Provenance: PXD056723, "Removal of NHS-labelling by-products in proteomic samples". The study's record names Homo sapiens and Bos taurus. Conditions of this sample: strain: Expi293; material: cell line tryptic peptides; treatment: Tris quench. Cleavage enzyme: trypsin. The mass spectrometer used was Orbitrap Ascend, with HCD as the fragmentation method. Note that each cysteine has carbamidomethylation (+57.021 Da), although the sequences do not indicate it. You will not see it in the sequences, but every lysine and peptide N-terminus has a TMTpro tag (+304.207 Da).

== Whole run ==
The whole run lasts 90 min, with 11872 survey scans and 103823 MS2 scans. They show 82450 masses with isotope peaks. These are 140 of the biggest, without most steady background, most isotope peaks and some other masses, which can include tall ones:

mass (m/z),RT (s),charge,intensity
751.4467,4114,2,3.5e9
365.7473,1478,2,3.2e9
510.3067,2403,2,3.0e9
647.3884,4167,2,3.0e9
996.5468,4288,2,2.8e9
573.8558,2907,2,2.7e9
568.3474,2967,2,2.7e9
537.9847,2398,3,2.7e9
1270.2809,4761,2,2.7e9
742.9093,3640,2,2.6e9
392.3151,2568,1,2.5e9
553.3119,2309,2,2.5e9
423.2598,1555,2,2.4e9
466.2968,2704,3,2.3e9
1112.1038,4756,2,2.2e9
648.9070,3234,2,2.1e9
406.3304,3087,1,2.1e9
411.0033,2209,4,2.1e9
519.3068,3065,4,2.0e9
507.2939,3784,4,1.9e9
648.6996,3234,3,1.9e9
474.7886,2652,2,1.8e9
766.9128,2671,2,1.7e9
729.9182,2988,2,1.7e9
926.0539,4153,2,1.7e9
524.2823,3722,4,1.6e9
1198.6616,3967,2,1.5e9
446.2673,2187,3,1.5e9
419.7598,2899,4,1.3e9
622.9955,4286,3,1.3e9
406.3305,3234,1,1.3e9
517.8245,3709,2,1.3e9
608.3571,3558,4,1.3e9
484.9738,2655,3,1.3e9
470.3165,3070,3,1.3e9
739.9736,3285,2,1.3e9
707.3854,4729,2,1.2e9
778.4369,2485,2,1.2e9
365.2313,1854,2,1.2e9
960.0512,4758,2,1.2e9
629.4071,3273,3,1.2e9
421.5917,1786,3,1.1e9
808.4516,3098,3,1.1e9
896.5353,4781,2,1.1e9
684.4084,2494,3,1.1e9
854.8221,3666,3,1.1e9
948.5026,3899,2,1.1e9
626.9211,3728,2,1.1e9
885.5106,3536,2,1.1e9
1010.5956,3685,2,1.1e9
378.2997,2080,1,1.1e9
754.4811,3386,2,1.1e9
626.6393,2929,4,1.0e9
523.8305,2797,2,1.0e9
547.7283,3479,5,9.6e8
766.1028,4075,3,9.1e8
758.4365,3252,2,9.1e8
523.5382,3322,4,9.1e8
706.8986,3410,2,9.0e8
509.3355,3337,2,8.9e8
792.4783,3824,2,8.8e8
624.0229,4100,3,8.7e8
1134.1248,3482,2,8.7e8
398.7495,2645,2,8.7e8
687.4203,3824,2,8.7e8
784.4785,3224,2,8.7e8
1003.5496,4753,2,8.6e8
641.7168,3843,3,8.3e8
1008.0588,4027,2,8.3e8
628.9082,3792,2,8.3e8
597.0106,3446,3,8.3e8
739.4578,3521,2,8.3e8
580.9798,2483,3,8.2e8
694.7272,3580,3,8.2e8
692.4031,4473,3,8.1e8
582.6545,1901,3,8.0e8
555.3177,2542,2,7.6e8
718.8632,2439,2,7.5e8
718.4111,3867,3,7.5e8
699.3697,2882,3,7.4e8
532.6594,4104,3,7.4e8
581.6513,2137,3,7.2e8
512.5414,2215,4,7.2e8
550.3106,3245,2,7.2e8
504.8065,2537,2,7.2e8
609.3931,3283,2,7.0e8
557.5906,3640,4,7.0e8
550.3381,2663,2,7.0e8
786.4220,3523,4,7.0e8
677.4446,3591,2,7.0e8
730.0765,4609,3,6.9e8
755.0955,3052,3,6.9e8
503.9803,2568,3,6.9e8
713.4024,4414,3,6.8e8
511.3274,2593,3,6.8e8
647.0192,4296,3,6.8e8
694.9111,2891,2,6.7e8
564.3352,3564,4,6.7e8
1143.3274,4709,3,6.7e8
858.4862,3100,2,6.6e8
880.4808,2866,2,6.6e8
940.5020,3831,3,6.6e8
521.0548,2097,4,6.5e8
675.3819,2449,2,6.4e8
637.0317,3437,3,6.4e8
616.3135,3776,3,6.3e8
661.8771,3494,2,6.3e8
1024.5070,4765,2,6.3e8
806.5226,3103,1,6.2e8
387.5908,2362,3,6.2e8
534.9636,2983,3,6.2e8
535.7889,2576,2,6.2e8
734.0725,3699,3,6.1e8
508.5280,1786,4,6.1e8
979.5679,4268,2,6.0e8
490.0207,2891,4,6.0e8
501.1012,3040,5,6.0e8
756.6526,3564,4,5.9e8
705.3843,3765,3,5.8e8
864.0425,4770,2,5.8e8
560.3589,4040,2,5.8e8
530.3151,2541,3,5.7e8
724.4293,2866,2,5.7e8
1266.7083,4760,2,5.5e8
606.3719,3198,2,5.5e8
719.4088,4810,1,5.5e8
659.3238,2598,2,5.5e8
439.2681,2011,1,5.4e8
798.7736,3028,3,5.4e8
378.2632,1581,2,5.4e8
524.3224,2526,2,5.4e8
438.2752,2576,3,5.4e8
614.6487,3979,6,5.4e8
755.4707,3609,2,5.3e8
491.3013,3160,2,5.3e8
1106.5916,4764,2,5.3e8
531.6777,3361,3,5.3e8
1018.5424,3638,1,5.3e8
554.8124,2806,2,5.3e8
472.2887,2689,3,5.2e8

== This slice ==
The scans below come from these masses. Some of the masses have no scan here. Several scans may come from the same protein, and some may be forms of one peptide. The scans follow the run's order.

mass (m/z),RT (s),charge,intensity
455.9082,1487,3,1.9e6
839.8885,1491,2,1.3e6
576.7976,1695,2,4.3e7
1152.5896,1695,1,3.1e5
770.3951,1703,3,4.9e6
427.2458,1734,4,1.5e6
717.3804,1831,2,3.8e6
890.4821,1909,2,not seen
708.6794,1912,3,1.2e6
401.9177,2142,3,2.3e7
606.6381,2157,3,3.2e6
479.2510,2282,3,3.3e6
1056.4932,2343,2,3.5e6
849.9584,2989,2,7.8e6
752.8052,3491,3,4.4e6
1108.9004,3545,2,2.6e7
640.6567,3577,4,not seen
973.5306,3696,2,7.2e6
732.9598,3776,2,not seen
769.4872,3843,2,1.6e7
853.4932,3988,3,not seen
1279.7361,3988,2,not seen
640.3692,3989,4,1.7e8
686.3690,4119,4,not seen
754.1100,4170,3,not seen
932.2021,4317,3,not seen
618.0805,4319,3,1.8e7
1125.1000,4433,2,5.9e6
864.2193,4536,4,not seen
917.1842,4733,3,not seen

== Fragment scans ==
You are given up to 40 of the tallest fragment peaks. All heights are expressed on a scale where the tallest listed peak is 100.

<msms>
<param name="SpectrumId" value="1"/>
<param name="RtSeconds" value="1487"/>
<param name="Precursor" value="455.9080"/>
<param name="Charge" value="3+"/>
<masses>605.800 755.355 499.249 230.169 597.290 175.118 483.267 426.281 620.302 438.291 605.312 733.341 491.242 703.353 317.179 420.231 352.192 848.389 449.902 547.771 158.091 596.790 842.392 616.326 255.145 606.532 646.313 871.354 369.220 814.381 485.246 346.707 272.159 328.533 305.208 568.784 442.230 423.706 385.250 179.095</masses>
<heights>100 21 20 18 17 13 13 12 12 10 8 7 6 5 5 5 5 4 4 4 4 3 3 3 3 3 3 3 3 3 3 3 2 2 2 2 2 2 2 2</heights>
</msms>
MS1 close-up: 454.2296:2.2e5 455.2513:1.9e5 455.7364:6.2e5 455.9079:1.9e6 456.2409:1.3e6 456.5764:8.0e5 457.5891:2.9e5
Peak assignments: y1 +R = 175.12; y3 +PP = 369.22; y5 +GG = 483.27; y6 +Y = 646.31; y8 +DS = 848.39; b3(2+) +GRD = 317.18; b5(2+) +SY = 442.23; b7(2+) +GG = 499.25; b8(2+) +P = 547.77; y1-NH3 = 158.09; y2-NH3 = 255.15; y3-NH3 = 352.19; b3-NH3 = 616.33; b4-NH3 = 703.35; prec-H2O(3+) = 449.90
Candidate peptides:
* GRDSYGGPPR, 98%

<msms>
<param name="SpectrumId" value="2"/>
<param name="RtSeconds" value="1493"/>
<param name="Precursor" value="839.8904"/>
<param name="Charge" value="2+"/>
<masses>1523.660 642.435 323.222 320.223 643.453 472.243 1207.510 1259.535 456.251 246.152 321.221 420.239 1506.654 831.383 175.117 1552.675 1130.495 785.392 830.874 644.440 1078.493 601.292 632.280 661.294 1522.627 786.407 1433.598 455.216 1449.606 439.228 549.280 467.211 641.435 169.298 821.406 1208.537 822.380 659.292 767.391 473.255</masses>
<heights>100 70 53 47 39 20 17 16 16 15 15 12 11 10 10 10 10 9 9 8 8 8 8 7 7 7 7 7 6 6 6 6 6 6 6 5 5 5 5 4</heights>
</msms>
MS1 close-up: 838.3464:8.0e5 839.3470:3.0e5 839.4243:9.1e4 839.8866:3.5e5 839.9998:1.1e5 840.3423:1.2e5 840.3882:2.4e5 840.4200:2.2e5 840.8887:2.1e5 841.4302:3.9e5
Peak assignments: y1 +R = 175.12; y2 +A = 246.15; y4 +PE = 472.24; y5 +E = 601.29; y10 = 1130.50; y11 +E = 1259.54; b1 +D = 420.24; b2 +E = 549.28; b5 +SAN = 821.41; b7 +QE = 1078.49; b8 +E = 1207.51; b10 +PE = 1433.60; y4-NH3 = 455.22; prec-H2O(2+) = 830.87; prec-NH3(2+) = 831.38
Candidate peptides:
* DESANQEEPEAR, 99%

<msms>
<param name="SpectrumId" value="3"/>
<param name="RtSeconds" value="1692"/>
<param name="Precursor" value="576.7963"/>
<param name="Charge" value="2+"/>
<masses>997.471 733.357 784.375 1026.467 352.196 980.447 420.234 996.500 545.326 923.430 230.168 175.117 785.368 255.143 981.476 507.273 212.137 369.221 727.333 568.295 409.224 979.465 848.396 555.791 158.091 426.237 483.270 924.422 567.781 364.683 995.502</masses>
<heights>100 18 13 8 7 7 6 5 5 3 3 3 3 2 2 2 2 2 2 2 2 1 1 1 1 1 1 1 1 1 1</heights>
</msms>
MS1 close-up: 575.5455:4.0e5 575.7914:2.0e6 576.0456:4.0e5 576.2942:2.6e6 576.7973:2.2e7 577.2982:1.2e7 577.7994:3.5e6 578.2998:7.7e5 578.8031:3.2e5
Compared with scan 1, this peptide measures about 213.12 Da lighter. Recurring here: that scan's y1, y3 and y5.
Peak assignments: y1 +R = 175.12; y3 +PP = 369.22; y4 +G = 426.24; y5 +G = 483.27; y7 +SY = 733.36; b1 +D = 420.23; b2 +S = 507.27; b5 +YGG = 784.38; y1-NH3 = 158.09; y2-NH3 = 255.14; y3-NH3 = 352.20; y4-NH3 = 409.22
Candidate peptides:
* DSYGGPPR, 98%

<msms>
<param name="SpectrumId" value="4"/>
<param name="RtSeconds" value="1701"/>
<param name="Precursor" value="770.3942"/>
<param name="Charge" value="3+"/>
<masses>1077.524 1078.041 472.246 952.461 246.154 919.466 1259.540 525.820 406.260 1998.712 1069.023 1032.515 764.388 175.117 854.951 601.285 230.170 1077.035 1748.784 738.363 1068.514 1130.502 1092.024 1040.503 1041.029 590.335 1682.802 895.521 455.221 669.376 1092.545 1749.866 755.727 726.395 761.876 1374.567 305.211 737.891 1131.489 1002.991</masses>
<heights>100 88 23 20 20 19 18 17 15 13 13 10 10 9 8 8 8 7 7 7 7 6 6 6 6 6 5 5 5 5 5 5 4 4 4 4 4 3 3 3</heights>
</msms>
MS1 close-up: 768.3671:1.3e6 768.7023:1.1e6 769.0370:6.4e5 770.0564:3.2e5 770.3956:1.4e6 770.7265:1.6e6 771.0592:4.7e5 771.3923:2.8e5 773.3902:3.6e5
Relative to scan 2, this peptide measures about 630.39 Da heavier. Shared peaks include that scan's y1, y2, y4, y5, y10 and y11.
Peak assignments: y1 +R = 175.12; y2 +A = 246.15; y4 +PE = 472.25; y5 +E = 601.29; y10 = 1130.50; y11 +E = 1259.54; y12 +D = 1374.57; y14(2+) +PK = 952.46; b1 +T = 406.26; b4(2+) +PKD = 525.82; b5(2+) +E = 590.34; b7(2+) +SA = 669.38; b8(2+) +N = 726.40; b10(2+) +QE = 854.95; b11(2+) +E = 919.47; b13(2+) +PE = 1032.52; y4-NH3 = 455.22; prec-H2O(3+) = 764.39; tag ion = 305.21
Candidate peptides:
* TPKDESANQEEPEAR, 99%

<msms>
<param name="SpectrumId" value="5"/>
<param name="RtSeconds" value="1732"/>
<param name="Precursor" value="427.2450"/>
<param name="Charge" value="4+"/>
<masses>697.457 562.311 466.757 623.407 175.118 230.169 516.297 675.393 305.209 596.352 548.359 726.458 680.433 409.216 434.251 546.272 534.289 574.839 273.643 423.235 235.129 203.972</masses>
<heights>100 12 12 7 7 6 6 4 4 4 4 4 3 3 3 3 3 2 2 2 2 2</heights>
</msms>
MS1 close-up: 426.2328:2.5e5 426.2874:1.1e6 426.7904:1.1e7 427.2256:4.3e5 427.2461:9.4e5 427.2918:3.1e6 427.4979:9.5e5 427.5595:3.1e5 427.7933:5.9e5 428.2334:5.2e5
Peak assignments: y1 +R = 175.12; y5 = 596.35; y8(2+) +AQH = 466.76; y9(2+) +V = 516.30; b1 +E = 434.25; b3 +AG = 562.31; b4 +L = 675.39; tag ion = 305.21
Candidate peptides:
* EAGLVAQHPPARR, 99%

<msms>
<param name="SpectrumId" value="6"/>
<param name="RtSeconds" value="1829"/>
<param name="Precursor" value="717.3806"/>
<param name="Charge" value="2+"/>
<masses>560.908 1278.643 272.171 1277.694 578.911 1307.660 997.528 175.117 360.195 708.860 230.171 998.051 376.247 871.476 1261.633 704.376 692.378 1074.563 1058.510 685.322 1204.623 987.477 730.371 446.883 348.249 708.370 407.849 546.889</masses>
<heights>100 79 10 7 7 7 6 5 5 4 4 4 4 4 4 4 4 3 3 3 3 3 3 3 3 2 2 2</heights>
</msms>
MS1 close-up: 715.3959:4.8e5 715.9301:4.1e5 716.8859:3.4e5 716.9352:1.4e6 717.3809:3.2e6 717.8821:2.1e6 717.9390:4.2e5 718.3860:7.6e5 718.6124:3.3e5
Peak assignments: y1 +R = 175.12; y3 +GQ = 360.20; y6 +LQE = 730.37; y8 +QE = 987.48; y9 +A = 1058.51; b1 +A = 376.25; b4 +AQE = 704.38; b7 +LQE = 1074.56; a1 = 348.25; prec-H2O(2+) = 708.37; prec-NH3(2+) = 708.86
Candidate peptides:
* AAQELQEGQR, 90%

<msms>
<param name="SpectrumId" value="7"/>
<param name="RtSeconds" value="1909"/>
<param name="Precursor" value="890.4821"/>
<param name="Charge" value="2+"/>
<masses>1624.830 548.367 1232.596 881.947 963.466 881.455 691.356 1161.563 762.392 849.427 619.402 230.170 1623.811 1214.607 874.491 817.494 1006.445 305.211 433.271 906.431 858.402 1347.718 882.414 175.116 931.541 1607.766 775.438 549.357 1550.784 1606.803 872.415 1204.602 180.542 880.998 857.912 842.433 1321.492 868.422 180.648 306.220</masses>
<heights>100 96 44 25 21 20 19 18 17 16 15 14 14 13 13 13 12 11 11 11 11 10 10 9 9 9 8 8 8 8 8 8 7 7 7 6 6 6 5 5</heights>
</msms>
Peak assignments: y2 +PK = 548.37; y3 +A = 619.40; y5 +PT = 817.49; y7 +GG = 931.54; y11 = 1347.72; b1 +Q = 433.27; b3 +EE = 691.36; b4 +A = 762.39; b5 +S = 849.43; b6 +G = 906.43; b7 +G = 963.47; b9 +PT = 1161.56; b10 +A = 1232.60; b10-H2O = 1214.61; a10 = 1204.60; tag ion = 305.21
Candidate peptides:
* QEEASGGPTAPK, 99%

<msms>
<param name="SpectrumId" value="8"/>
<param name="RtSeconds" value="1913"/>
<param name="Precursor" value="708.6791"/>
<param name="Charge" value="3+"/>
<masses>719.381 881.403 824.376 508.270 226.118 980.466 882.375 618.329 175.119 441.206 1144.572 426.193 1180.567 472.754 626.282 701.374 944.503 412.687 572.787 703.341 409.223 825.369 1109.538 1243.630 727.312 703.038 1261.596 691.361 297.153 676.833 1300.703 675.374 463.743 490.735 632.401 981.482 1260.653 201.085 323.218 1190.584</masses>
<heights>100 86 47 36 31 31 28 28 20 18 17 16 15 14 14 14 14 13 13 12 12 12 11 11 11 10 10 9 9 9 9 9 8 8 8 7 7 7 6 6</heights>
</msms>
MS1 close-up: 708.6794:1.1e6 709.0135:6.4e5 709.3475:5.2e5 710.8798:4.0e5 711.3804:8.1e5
Peak assignments: y1 +R = 175.12; y3 +PH = 409.22; y5 +GC = 626.28; y7 +PT = 824.38; y7(2+) = 412.69; y8 +G = 881.40; y8(2+) = 441.21; y9 +V = 980.47; y9(2+) = 490.74; y10 +E = 1109.54; y11 +A = 1180.57; y13(2+) +PQ = 703.34; b4 = 719.38; b6 +PQ = 944.50; b8 +AE = 1144.57; b9 +V = 1243.63; b4-H2O = 701.37; internal AE = 201.09; internal PQ = 226.12; internal PQA = 297.15; internal PQAE = 426.19
Candidate peptides:
* PSETPQAEVGPTGCPHR, 99%

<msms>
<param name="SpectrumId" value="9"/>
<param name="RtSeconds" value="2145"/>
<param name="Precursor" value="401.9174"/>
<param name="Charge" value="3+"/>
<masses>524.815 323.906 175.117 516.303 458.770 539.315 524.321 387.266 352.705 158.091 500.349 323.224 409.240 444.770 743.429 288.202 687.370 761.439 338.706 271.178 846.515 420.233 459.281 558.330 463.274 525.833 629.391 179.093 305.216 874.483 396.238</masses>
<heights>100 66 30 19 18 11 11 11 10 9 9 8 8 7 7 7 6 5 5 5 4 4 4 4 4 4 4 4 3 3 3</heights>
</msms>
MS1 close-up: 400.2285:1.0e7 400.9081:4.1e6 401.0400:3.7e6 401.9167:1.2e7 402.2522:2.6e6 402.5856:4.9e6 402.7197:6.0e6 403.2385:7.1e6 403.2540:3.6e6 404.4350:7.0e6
Peak assignments: y1 +R = 175.12; y2 +I = 288.20; y3 +V = 387.27; y4 +L = 500.35; y5 +E = 629.39; y6 +N = 743.43; b3(2+) +RNE = 352.71; b4(2+) +L = 409.24; b5(2+) +V = 458.77; y1-NH3 = 158.09; y2-NH3 = 271.18; b2-NH3 = 558.33; b3-NH3 = 687.37; prec-NH3(3+) = 396.24
Candidate peptides:
* RNELVIR, 98%

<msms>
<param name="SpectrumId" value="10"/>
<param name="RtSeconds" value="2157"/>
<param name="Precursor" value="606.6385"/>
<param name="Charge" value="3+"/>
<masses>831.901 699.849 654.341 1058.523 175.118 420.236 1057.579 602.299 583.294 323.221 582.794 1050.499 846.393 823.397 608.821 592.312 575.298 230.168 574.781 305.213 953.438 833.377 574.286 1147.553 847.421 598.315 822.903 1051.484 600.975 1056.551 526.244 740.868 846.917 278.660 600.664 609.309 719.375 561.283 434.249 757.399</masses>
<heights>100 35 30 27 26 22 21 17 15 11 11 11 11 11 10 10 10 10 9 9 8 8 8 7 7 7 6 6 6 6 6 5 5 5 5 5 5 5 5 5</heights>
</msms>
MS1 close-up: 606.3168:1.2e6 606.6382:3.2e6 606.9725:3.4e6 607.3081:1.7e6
Peak assignments: y1 +R = 175.12; y4 +YTY = 602.30; y9(2+) = 582.79; y11(2+) +YA = 699.85; b1 +D = 420.24; b2 +Y = 583.29; b3 +A = 654.34; b8(2+) = 608.82; b10(2+) +YT = 740.87; y7-NH3 = 953.44; y8-NH3 = 1050.50; y9-NH3 = 1147.55; y9-NH3(2+) = 574.29; y10-H2O(2+) = 609.31; prec-NH3(3+) = 600.98; tag ion = 305.21
Candidate peptides:
* DYAPPPRDYTYR, 99%

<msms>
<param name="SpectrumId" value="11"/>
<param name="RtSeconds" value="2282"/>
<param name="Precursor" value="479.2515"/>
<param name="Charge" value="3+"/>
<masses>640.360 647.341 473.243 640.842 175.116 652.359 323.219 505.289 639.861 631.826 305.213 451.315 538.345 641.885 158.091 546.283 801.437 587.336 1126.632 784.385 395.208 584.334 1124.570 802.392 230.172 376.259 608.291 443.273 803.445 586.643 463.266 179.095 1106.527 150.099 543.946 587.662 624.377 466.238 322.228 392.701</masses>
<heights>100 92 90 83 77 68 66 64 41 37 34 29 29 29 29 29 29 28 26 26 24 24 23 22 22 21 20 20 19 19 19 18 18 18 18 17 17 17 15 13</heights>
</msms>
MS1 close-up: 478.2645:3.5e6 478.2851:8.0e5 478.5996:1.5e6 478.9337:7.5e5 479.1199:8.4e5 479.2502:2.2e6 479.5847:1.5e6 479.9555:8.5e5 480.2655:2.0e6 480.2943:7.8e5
Peak assignments: y1 +R = 175.12; y4 +ELE = 546.28; y5 +T = 647.34; y6 +H = 784.39; y6(2+) = 392.70; y7(2+) +F = 466.24; b1 +A = 376.26; b2 +E = 505.29; b3 +F = 652.36; b4(2+) +H = 395.21; y1-NH3 = 158.09; a3 = 624.38; prec-H2O(3+) = 473.24; tag ion = 305.21
Candidate peptides:
* AEFHTELER, 99%

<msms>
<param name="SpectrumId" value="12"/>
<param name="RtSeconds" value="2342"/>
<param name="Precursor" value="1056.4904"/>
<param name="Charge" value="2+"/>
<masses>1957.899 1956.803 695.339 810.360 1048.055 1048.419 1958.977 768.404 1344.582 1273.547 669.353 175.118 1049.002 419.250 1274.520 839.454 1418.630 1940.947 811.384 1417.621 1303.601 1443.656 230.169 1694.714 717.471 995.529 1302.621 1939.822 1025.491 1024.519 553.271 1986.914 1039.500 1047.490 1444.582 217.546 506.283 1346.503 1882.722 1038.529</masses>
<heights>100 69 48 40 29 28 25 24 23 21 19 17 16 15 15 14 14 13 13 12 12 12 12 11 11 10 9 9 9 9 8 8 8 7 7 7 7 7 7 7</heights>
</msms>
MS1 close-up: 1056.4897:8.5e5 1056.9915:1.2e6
Peak assignments: y1 +R = 175.12; y4 +SYQ = 553.27; y6 +AA = 695.34; y7 +D = 810.36; y11 = 1273.55; y12 +A = 1344.58; y13 +V = 1443.66; b1 +N = 419.25; b2 +S = 506.28; b3 +Y = 669.35; b4 +V = 768.40; b5 +A = 839.45; b7 +GQ = 1024.52; b9 +YD = 1302.62; b10 +D = 1417.62; prec-H2O(2+) = 1047.49; b10+i = 1418.63
Candidate peptides:
* NSYVAGQYDDAASYQR, 99%

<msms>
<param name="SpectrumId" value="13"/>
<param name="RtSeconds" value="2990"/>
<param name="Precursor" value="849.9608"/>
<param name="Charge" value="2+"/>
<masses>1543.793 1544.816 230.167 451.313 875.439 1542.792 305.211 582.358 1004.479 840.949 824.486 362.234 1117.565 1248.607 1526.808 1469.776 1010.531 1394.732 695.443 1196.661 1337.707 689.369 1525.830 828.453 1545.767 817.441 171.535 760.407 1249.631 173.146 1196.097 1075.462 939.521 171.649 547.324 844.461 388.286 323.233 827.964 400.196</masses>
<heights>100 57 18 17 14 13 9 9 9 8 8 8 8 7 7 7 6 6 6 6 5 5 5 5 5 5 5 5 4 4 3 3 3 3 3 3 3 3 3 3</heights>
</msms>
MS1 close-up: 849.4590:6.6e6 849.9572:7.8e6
Peak assignments: y1 +K = 451.31; y2 +M = 582.36; y3 +L = 695.44; y4 +E = 824.49; y5 +D = 939.52; y6 +A = 1010.53; y9 +PTE = 1337.71; b1 +G = 362.23; b4 +PTE = 689.37; b5 +A = 760.41; b6 +D = 875.44; b7 +E = 1004.48; b8 +L = 1117.57; b9 +M = 1248.61; prec-H2O(2+) = 840.95; tag ion = 305.21
Candidate peptides:
* GPTEADELMK, 99%

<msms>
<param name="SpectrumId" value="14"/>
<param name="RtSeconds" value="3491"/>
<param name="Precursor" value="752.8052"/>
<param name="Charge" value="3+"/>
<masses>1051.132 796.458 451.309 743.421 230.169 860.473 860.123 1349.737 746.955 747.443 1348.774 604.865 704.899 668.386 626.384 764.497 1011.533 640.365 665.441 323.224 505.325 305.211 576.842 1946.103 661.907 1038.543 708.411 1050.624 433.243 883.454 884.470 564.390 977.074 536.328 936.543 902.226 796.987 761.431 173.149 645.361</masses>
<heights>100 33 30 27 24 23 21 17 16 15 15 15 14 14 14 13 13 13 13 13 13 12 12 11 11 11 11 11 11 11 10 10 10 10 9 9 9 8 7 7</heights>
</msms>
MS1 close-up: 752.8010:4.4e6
Peak assignments: y3 +TLK = 665.44; b5(2+) = 576.84; b6(2+) +V = 626.38; b7(2+) +A = 661.91; b9(2+) +GL = 746.96
Candidate peptides:
* QTGKEVAGLVTLK, 90%

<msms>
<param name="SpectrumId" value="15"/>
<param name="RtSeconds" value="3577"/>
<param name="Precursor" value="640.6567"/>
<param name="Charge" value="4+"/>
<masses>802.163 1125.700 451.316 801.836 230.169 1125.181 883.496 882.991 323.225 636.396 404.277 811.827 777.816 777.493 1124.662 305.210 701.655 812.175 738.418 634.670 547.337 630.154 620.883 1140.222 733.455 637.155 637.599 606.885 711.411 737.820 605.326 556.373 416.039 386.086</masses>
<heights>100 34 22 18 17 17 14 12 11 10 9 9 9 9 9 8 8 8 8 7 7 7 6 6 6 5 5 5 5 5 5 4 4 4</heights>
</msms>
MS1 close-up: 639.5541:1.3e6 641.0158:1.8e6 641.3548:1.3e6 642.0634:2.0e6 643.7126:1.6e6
Peak assignments: y1 +K = 451.32; y4(2+) +EVK = 556.37; y5(2+) +E = 620.88; b1 +V = 404.28; b4(2+) +KQE = 547.34; prec-NH3(4+) = 636.40; tag ion = 305.21
Candidate peptides:
* VKQELLEEVKK, 85%

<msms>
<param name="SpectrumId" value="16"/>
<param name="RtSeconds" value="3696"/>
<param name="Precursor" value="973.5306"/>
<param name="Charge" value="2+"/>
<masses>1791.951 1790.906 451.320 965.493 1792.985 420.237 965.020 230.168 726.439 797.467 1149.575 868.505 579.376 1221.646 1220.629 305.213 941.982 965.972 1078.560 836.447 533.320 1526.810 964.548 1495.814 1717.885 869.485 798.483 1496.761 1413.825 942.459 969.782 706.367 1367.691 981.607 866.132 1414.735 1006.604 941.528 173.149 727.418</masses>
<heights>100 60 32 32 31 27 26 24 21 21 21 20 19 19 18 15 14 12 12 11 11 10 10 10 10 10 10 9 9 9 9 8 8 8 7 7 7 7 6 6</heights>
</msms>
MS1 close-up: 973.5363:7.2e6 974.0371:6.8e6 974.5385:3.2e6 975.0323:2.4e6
Peak assignments: y1 +K = 451.32; y2 +Q = 579.38; y3 +F = 726.44; y4 +A = 797.47; y5 +A = 868.51; y6 +L = 981.61; y11 = 1526.81; b1 +D = 420.24; b2 +L = 533.32; b5 +SSE = 836.45; b6 +E = 965.49; b7 +L = 1078.56; b8 +A = 1149.58; b9 +A = 1220.63; b10 +F = 1367.69; prec-H2O(2+) = 964.55; prec-NH3(2+) = 965.02; tag ion = 305.21
Candidate peptides:
* DLSSEELAAFQK, 99%

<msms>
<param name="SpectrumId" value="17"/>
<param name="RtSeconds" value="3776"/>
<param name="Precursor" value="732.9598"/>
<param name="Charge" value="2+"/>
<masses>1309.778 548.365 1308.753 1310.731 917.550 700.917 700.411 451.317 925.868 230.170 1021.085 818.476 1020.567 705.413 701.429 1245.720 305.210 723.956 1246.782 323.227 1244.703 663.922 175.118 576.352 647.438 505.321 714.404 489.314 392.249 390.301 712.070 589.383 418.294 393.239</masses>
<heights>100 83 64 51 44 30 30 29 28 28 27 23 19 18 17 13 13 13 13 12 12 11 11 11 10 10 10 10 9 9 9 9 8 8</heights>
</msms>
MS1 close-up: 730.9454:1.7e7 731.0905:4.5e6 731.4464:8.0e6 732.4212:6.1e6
Peak assignments: y1 +K = 451.32; y2 +P = 548.37; y3 +V = 647.44; b1 +S = 392.25; b2 +I = 505.32; b4 +AE = 705.41; b5 +L = 818.48; b6 +V = 917.55; prec-H2O(2+) = 723.96; tag ion = 305.21
Candidate peptides:
* SIAELVPK, 90%

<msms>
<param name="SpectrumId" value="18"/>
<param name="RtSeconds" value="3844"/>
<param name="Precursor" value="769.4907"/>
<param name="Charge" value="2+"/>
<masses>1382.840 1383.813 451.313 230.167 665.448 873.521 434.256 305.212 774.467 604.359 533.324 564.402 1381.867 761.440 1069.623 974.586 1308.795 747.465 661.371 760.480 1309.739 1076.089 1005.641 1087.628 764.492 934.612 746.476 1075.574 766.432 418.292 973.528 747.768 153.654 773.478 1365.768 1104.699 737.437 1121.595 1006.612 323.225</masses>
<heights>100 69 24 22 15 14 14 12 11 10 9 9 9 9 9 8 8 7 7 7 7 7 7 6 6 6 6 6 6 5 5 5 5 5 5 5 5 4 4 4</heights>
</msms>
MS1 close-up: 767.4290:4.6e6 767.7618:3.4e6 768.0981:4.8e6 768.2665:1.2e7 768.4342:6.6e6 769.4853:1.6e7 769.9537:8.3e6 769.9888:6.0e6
Peak assignments: y1 +K = 451.31; y2 +L = 564.40; y3 +T = 665.45; y6 +GLV = 934.61; y7 +A = 1005.64; b1 +E = 434.26; b2 +V = 533.32; b3 +A = 604.36; b4 +G = 661.37; b5 +L = 774.47; b6 +V = 873.52; b7 +T = 974.59; prec-H2O(2+) = 760.48; tag ion = 305.21
Candidate peptides:
* EVAGLVTLK, 99%

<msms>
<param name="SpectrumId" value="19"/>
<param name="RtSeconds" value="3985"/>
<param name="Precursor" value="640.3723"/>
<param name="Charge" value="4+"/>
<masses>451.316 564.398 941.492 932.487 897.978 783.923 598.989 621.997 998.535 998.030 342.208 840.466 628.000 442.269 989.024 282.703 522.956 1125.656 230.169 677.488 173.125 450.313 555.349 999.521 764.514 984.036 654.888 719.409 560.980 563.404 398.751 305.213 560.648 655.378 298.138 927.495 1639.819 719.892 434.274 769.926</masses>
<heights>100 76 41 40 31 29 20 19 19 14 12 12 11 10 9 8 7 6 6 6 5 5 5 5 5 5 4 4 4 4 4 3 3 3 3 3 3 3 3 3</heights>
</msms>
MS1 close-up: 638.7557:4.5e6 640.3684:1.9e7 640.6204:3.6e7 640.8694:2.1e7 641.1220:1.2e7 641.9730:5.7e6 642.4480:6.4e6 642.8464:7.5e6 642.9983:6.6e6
Peak assignments: y1 +K = 451.32; y2 +I = 564.40; y2(2+) = 282.70; y3 +L = 677.49; y4 +S = 764.51; b1 +H = 442.27; b2 +L = 555.35; b3(2+) +Q = 342.21; b4(2+) +L = 398.75; b5(2+) +A = 434.27; b9(2+) = 654.89; b10(2+) +E = 719.41; b11(2+) +E = 783.92; b11(3+) = 522.96; b12(2+) +L = 840.47; b12(3+) = 560.65; b13(2+) +D = 897.98; b13(3+) = 598.99; b14(2+) +S = 941.49; b14(3+) = 628.00; b15(2+) +L = 998.03; b14-H2O(2+) = 932.49; b15-H2O(2+) = 989.02; tag ion = 305.21; b12(3+)+i = 560.98; b15(2+)+i = 998.54
Candidate peptides:
* HLQLAIRGDEELDSLIK, 99%

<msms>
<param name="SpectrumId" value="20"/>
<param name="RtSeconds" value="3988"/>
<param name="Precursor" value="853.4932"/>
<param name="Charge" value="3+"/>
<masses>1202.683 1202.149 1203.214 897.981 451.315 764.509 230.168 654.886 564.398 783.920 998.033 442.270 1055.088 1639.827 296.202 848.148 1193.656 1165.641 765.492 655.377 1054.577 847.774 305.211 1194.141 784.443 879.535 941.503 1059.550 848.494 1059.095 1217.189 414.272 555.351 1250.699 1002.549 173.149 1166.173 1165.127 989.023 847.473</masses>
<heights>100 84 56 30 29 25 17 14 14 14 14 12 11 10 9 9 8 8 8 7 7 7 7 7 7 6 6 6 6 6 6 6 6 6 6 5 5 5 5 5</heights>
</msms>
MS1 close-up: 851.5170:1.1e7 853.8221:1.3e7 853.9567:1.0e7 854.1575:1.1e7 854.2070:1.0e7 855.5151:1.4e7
The same neutral mass as scan 19, at another charge and at about the same time. Shared peaks include scan 19's b9(2+), b11(2+), b13(2+), b14(2+), b15(2+), y1, y2 and y4.
Peak assignments: y1 +K = 451.32; y2 +I = 564.40; y4 +SL = 764.51; y5 +D = 879.54; y8 +EEL = 1250.70; y15(2+) = 1002.55; y16(2+) +L = 1059.10; b1 +H = 442.27; b2 +L = 555.35; b9(2+) = 654.89; b11(2+) +EE = 783.92; b13(2+) +LD = 897.98; b14(2+) +S = 941.50; b15(2+) +L = 998.03; b16(2+) +I = 1054.58; b15-H2O(2+) = 989.02; a1 = 414.27; prec-H2O(3+) = 847.47; tag ion = 305.21; b16(2+)+i = 1055.09
Candidate peptides:
* HLQLAIRGDEELDSLIK, 99%

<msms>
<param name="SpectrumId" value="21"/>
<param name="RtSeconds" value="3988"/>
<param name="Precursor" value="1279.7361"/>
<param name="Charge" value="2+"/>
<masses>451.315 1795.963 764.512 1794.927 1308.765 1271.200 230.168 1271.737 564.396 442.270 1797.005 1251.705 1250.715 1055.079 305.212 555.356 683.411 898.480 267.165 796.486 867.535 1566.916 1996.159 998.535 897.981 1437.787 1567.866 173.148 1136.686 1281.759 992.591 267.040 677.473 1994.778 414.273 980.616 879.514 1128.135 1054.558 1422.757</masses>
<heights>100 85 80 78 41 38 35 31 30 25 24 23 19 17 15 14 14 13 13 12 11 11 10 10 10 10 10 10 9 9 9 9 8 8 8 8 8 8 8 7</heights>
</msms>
The same neutral mass as scan 20, in a different charge state and at about the same time. Shared peaks include that scan's b1, b2, b13(2+), y1, y2, y4 and y8.
Peak assignments: y1 +K = 451.32; y2 +I = 564.40; y3 +L = 677.47; y4 +S = 764.51; y8 = 1250.72; y10 +GD = 1422.76; b1 +H = 442.27; b2 +L = 555.36; b3 +Q = 683.41; b4 +L = 796.49; b5 +A = 867.54; b6 +I = 980.62; b9 +RGD = 1308.77; b10 +E = 1437.79; b13 +ELD = 1794.93; b13(2+) = 897.98; a1 = 414.27; prec-NH3(2+) = 1271.20; tag ion = 305.21; b13(2+)+i = 898.48
Candidate peptides:
* HLQLAIRGDEELDSLIK, 99%

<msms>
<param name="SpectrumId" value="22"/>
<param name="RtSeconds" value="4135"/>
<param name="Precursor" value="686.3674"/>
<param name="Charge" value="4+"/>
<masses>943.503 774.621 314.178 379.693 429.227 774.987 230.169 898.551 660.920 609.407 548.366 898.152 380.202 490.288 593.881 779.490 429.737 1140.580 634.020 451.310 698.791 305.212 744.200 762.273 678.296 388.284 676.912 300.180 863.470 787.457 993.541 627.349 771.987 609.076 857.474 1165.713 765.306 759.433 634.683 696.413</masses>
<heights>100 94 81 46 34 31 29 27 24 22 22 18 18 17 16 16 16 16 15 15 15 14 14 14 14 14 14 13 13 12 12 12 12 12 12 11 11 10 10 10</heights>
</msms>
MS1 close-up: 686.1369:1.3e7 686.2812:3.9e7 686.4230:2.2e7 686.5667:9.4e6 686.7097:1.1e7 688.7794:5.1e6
Peak assignments: y10 = 1140.58; y14(2+) = 943.50; b3 +GAG = 490.29; b4 +H = 627.35; b4(2+) = 314.18; b5(2+) +M = 379.69; b6 +V = 857.47; b6(2+) = 429.23; tag ion = 305.21
Candidate peptides:
* GAGHMVPTDKPLAAFTMFSR, 90%

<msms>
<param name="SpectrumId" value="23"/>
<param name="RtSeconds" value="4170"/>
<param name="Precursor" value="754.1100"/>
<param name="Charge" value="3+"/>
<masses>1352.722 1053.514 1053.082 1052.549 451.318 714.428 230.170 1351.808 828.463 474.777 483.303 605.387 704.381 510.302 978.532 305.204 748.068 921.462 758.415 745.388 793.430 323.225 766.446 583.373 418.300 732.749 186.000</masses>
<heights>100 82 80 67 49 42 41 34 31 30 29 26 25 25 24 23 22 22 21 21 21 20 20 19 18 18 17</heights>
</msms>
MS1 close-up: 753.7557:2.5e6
Peak assignments: y1 +K = 451.32; y3 +GP = 605.39; y6(2+) +DLD = 474.78; b1 +L = 418.30; b5(2+) = 583.37; b7(2+) +FD = 714.43; b9(2+) +LD = 828.46
Candidate peptides:
* LKDSLFDLDGPK, 50%
* LKDSLFDIDGPK, 50%
Leucine and isoleucine cannot be told apart here.

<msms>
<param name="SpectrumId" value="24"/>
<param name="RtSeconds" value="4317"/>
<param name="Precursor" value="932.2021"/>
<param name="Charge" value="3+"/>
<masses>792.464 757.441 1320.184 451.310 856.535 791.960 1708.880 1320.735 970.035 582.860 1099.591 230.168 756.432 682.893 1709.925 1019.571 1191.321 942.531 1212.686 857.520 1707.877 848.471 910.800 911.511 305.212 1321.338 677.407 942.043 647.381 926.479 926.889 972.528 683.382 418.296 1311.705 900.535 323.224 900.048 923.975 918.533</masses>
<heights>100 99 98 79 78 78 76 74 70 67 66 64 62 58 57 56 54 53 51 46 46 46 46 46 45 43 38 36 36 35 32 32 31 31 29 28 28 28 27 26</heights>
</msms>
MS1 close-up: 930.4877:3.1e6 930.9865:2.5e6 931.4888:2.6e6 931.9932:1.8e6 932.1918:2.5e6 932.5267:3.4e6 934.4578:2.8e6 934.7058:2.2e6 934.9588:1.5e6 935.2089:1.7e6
Peak assignments: y7 = 757.44; y10 +QDV = 1099.59; y11 +L = 1212.69; b1 +I = 418.30; b5(2+) = 582.86; b6(2+) +E = 647.38; b7(2+) +A = 682.89; b8(2+) +F = 756.43; b9(2+) +A = 791.96; b12(2+) +LQD = 970.04; b13(2+) +V = 1019.57; tag ion = 305.21; b9(2+)+i = 792.46
Candidate peptides:
* IKAQDEAFALQDVPLSSVVR, 90%

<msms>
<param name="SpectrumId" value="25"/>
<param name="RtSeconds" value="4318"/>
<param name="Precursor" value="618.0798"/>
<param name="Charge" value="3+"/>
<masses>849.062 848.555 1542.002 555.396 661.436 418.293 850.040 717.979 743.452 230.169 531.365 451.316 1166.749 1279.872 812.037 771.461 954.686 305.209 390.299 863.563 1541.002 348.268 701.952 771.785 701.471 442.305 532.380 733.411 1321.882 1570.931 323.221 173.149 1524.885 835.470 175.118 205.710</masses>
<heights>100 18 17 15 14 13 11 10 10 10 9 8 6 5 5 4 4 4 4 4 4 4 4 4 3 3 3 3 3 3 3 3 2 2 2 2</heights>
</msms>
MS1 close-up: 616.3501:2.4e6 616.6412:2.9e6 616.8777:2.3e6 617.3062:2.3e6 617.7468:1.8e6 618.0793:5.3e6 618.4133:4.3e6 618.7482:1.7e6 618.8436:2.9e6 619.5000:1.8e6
Peak assignments: y1 +K = 451.32; y4(2+) +ILK = 555.40; y6 +PD = 1321.88; y6(2+) = 661.44; y7(2+) +L = 717.98; b1 +I = 418.29; b4 +LPD = 743.45; b7(2+) +ILK = 701.47; a1 = 390.30
Candidate peptides:
* ILPDILKK, 95%

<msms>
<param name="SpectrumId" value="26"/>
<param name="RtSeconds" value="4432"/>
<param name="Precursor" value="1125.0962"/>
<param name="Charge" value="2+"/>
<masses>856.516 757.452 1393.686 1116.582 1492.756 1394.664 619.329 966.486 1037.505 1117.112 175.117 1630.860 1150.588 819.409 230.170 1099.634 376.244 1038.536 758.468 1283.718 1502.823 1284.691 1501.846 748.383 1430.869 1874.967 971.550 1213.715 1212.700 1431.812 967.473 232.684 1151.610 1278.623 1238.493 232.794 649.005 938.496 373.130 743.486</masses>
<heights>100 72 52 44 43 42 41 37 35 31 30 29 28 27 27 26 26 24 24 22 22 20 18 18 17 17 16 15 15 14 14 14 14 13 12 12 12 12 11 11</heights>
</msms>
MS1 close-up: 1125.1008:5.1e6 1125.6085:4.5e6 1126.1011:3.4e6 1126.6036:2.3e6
Peak assignments: y1 +R = 175.12; y7 = 757.45; y8 +V = 856.52; y9 +D = 971.55; y11 +LQ = 1212.70; y12 +A = 1283.72; y14 +AF = 1501.85; y15 +E = 1630.86; b1 +A = 376.24; b3 +QD = 619.33; b4 +E = 748.38; b5 +A = 819.41; b6 +F = 966.49; b7 +A = 1037.51; b8 +L = 1150.59; b10 +QD = 1393.69; b11 +V = 1492.76; prec-NH3(2+) = 1116.58; internal QDE = 373.13
Candidate peptides:
* AQDEAFALQDVPLSSVVR, 99%

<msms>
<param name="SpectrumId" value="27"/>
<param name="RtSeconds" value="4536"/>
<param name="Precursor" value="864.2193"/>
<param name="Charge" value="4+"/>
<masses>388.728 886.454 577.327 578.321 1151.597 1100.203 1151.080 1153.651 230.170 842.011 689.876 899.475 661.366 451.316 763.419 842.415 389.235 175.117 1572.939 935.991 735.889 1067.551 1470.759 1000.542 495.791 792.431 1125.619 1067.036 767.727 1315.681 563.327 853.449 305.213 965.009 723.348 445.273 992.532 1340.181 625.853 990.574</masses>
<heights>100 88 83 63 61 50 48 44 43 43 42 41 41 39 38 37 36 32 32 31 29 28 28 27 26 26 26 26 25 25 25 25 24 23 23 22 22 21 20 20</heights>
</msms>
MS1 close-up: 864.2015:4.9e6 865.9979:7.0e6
Peak assignments: y1 +R = 175.12; y6 = 723.35; y7(2+) +K = 578.32; y14(2+) = 965.01; y18(3+) = 767.73; b4(2+) = 388.73; b5(2+) +I = 445.27; b6 +T = 990.57; b6(2+) = 495.79; b7 +Y = 1153.65; b7(2+) = 577.33; b8(2+) +P = 625.85; b9(2+) +A = 661.37; b10(2+) +G = 689.88; b11(2+) +F = 763.42; b15(2+) = 1000.54; tag ion = 305.21
Candidate peptides:
* VRTDITYPAGFM[Oxidation]DVISIVKTGENFR, 99%

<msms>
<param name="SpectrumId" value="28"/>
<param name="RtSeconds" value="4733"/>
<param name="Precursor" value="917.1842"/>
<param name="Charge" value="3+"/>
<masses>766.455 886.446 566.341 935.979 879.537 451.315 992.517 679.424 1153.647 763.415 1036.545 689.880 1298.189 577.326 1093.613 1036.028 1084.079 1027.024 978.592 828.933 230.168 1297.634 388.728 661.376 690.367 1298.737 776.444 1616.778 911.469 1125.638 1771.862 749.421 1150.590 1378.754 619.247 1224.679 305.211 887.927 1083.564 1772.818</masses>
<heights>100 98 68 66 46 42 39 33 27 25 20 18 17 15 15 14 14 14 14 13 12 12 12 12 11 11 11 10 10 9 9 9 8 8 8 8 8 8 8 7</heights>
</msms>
Against scan 27, the neutral mass is about 704.32 Da lighter. Shared peaks include scan 27's b4(2+), b7, b7(2+), b9(2+), b10(2+) and b11(2+).
Peak assignments: y1 +K = 451.32; b4 = 776.44; b4(2+) = 388.73; b7 +ITY = 1153.65; b7(2+) = 577.33; b9(2+) +PA = 661.38; b10 +G = 1378.75; b10(2+) = 689.88; b11(2+) +F = 763.42; y16-NH3(2+) = 1036.55; tag ion = 305.21
Candidate peptides:
* VRTDITYPAGFM[Oxidation]DVISIVK, 90%

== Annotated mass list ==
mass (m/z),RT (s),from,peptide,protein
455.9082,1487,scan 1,GRDSYGGPPR,RBMX (or a close relative)
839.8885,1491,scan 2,DESANQEEPEAR,VASP
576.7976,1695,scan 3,DSYGGPPR,RBMX (or a close relative)
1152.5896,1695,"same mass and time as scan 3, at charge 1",DSYGGPPR,RBMX (or a close relative)
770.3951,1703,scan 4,TPKDESANQEEPEAR,VASP
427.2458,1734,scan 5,EAGLVAQHPPARR,CHLSN
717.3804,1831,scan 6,AAQELQEGQR,CBS
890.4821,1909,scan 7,QEEASGGPTAPK,VASP
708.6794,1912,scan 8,PSETPQAEVGPTGCPHR,CBS
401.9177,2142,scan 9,RNELVIR,G6PD
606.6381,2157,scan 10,DYAPPPRDYTYR,RBMX (or a close relative)
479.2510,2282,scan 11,AEFHTELER,PSMD8
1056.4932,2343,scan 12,NSYVAGQYDDAASYQR,G6PD
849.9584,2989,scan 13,GPTEADELMK,G6PD
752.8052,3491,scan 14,QTGKEVAGLVTLK,MRPL11
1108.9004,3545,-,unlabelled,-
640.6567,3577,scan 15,VKQELLEEVKK,VASP
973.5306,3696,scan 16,DLSSEELAAFQK,MRPL11
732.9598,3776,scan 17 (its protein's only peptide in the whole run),SIAELVPK,ATP6V0D1 (rests on one peptide)
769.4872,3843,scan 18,EVAGLVTLK,MRPL11
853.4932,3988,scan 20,HLQLAIRGDEELDSLIK,H2AZ1 (or a close relative)
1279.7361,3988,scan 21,HLQLAIRGDEELDSLIK,H2AZ1 (or a close relative)
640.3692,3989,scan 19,HLQLAIRGDEELDSLIK,H2AZ1 (or a close relative)
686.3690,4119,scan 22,GAGHMVPTDKPLAAFTMFSR,CTSA
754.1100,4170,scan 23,LKDSLFDLDGPK (I or L uncertain),PHF23
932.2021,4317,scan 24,IKAQDEAFALQDVPLSSVVR,MRPL11
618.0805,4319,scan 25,ILPDILKK,CBS
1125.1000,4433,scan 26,AQDEAFALQDVPLSSVVR,MRPL11
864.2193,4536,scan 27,VRTDITYPAGFM[Oxidation]DVISIVKTGENFR,40S ribosomal protein S4 (A0AAA9SFF4)
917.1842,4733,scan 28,VRTDITYPAGFM[Oxidation]DVISIVK,40S ribosomal protein S4 (A0AAA9SFF4)

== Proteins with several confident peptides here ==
- Scans 1, 3 and 10: 3 peptides of RNA-binding motif protein, X chromosome (RBMX, P38159). These scans cover residues 186-195 and 233-244 of its 391 residues. Each could also come from a close relative.
- Scans 2, 4, 7 and 15: 4 peptides of Vasodilator-stimulated phosphoprotein (VASP, P50552). These scans cover residues 241-252, 284-298 and 347-357 of its 380 residues.
- Scans 6, 8 and 25: 3 peptides of Cystathionine beta-synthase (CBS, P35520). These scans cover residues 2-18, 76-83 and 360-369 of its 551 residues.
- Scans 9, 12 and 13: 3 peptides of Glucose-6-phosphate 1-dehydrogenase (G6PD, P11413). These scans cover residues 105-120, 387-393 and 488-497 of its 515 residues.
- Scans 14, 16, 18, 24 and 26: 5 peptides of Large ribosomal subunit protein uL11m (MRPL11, Q9Y3B7). These scans cover residues 103-115, 123-142 and 158-169 of its 192 residues.
- Scans 27 and 28: 2 peptides of 40S ribosomal protein S4 (A0AAA9SFF4, Bos taurus). These scans cover residues 76-100 of its 249 residues.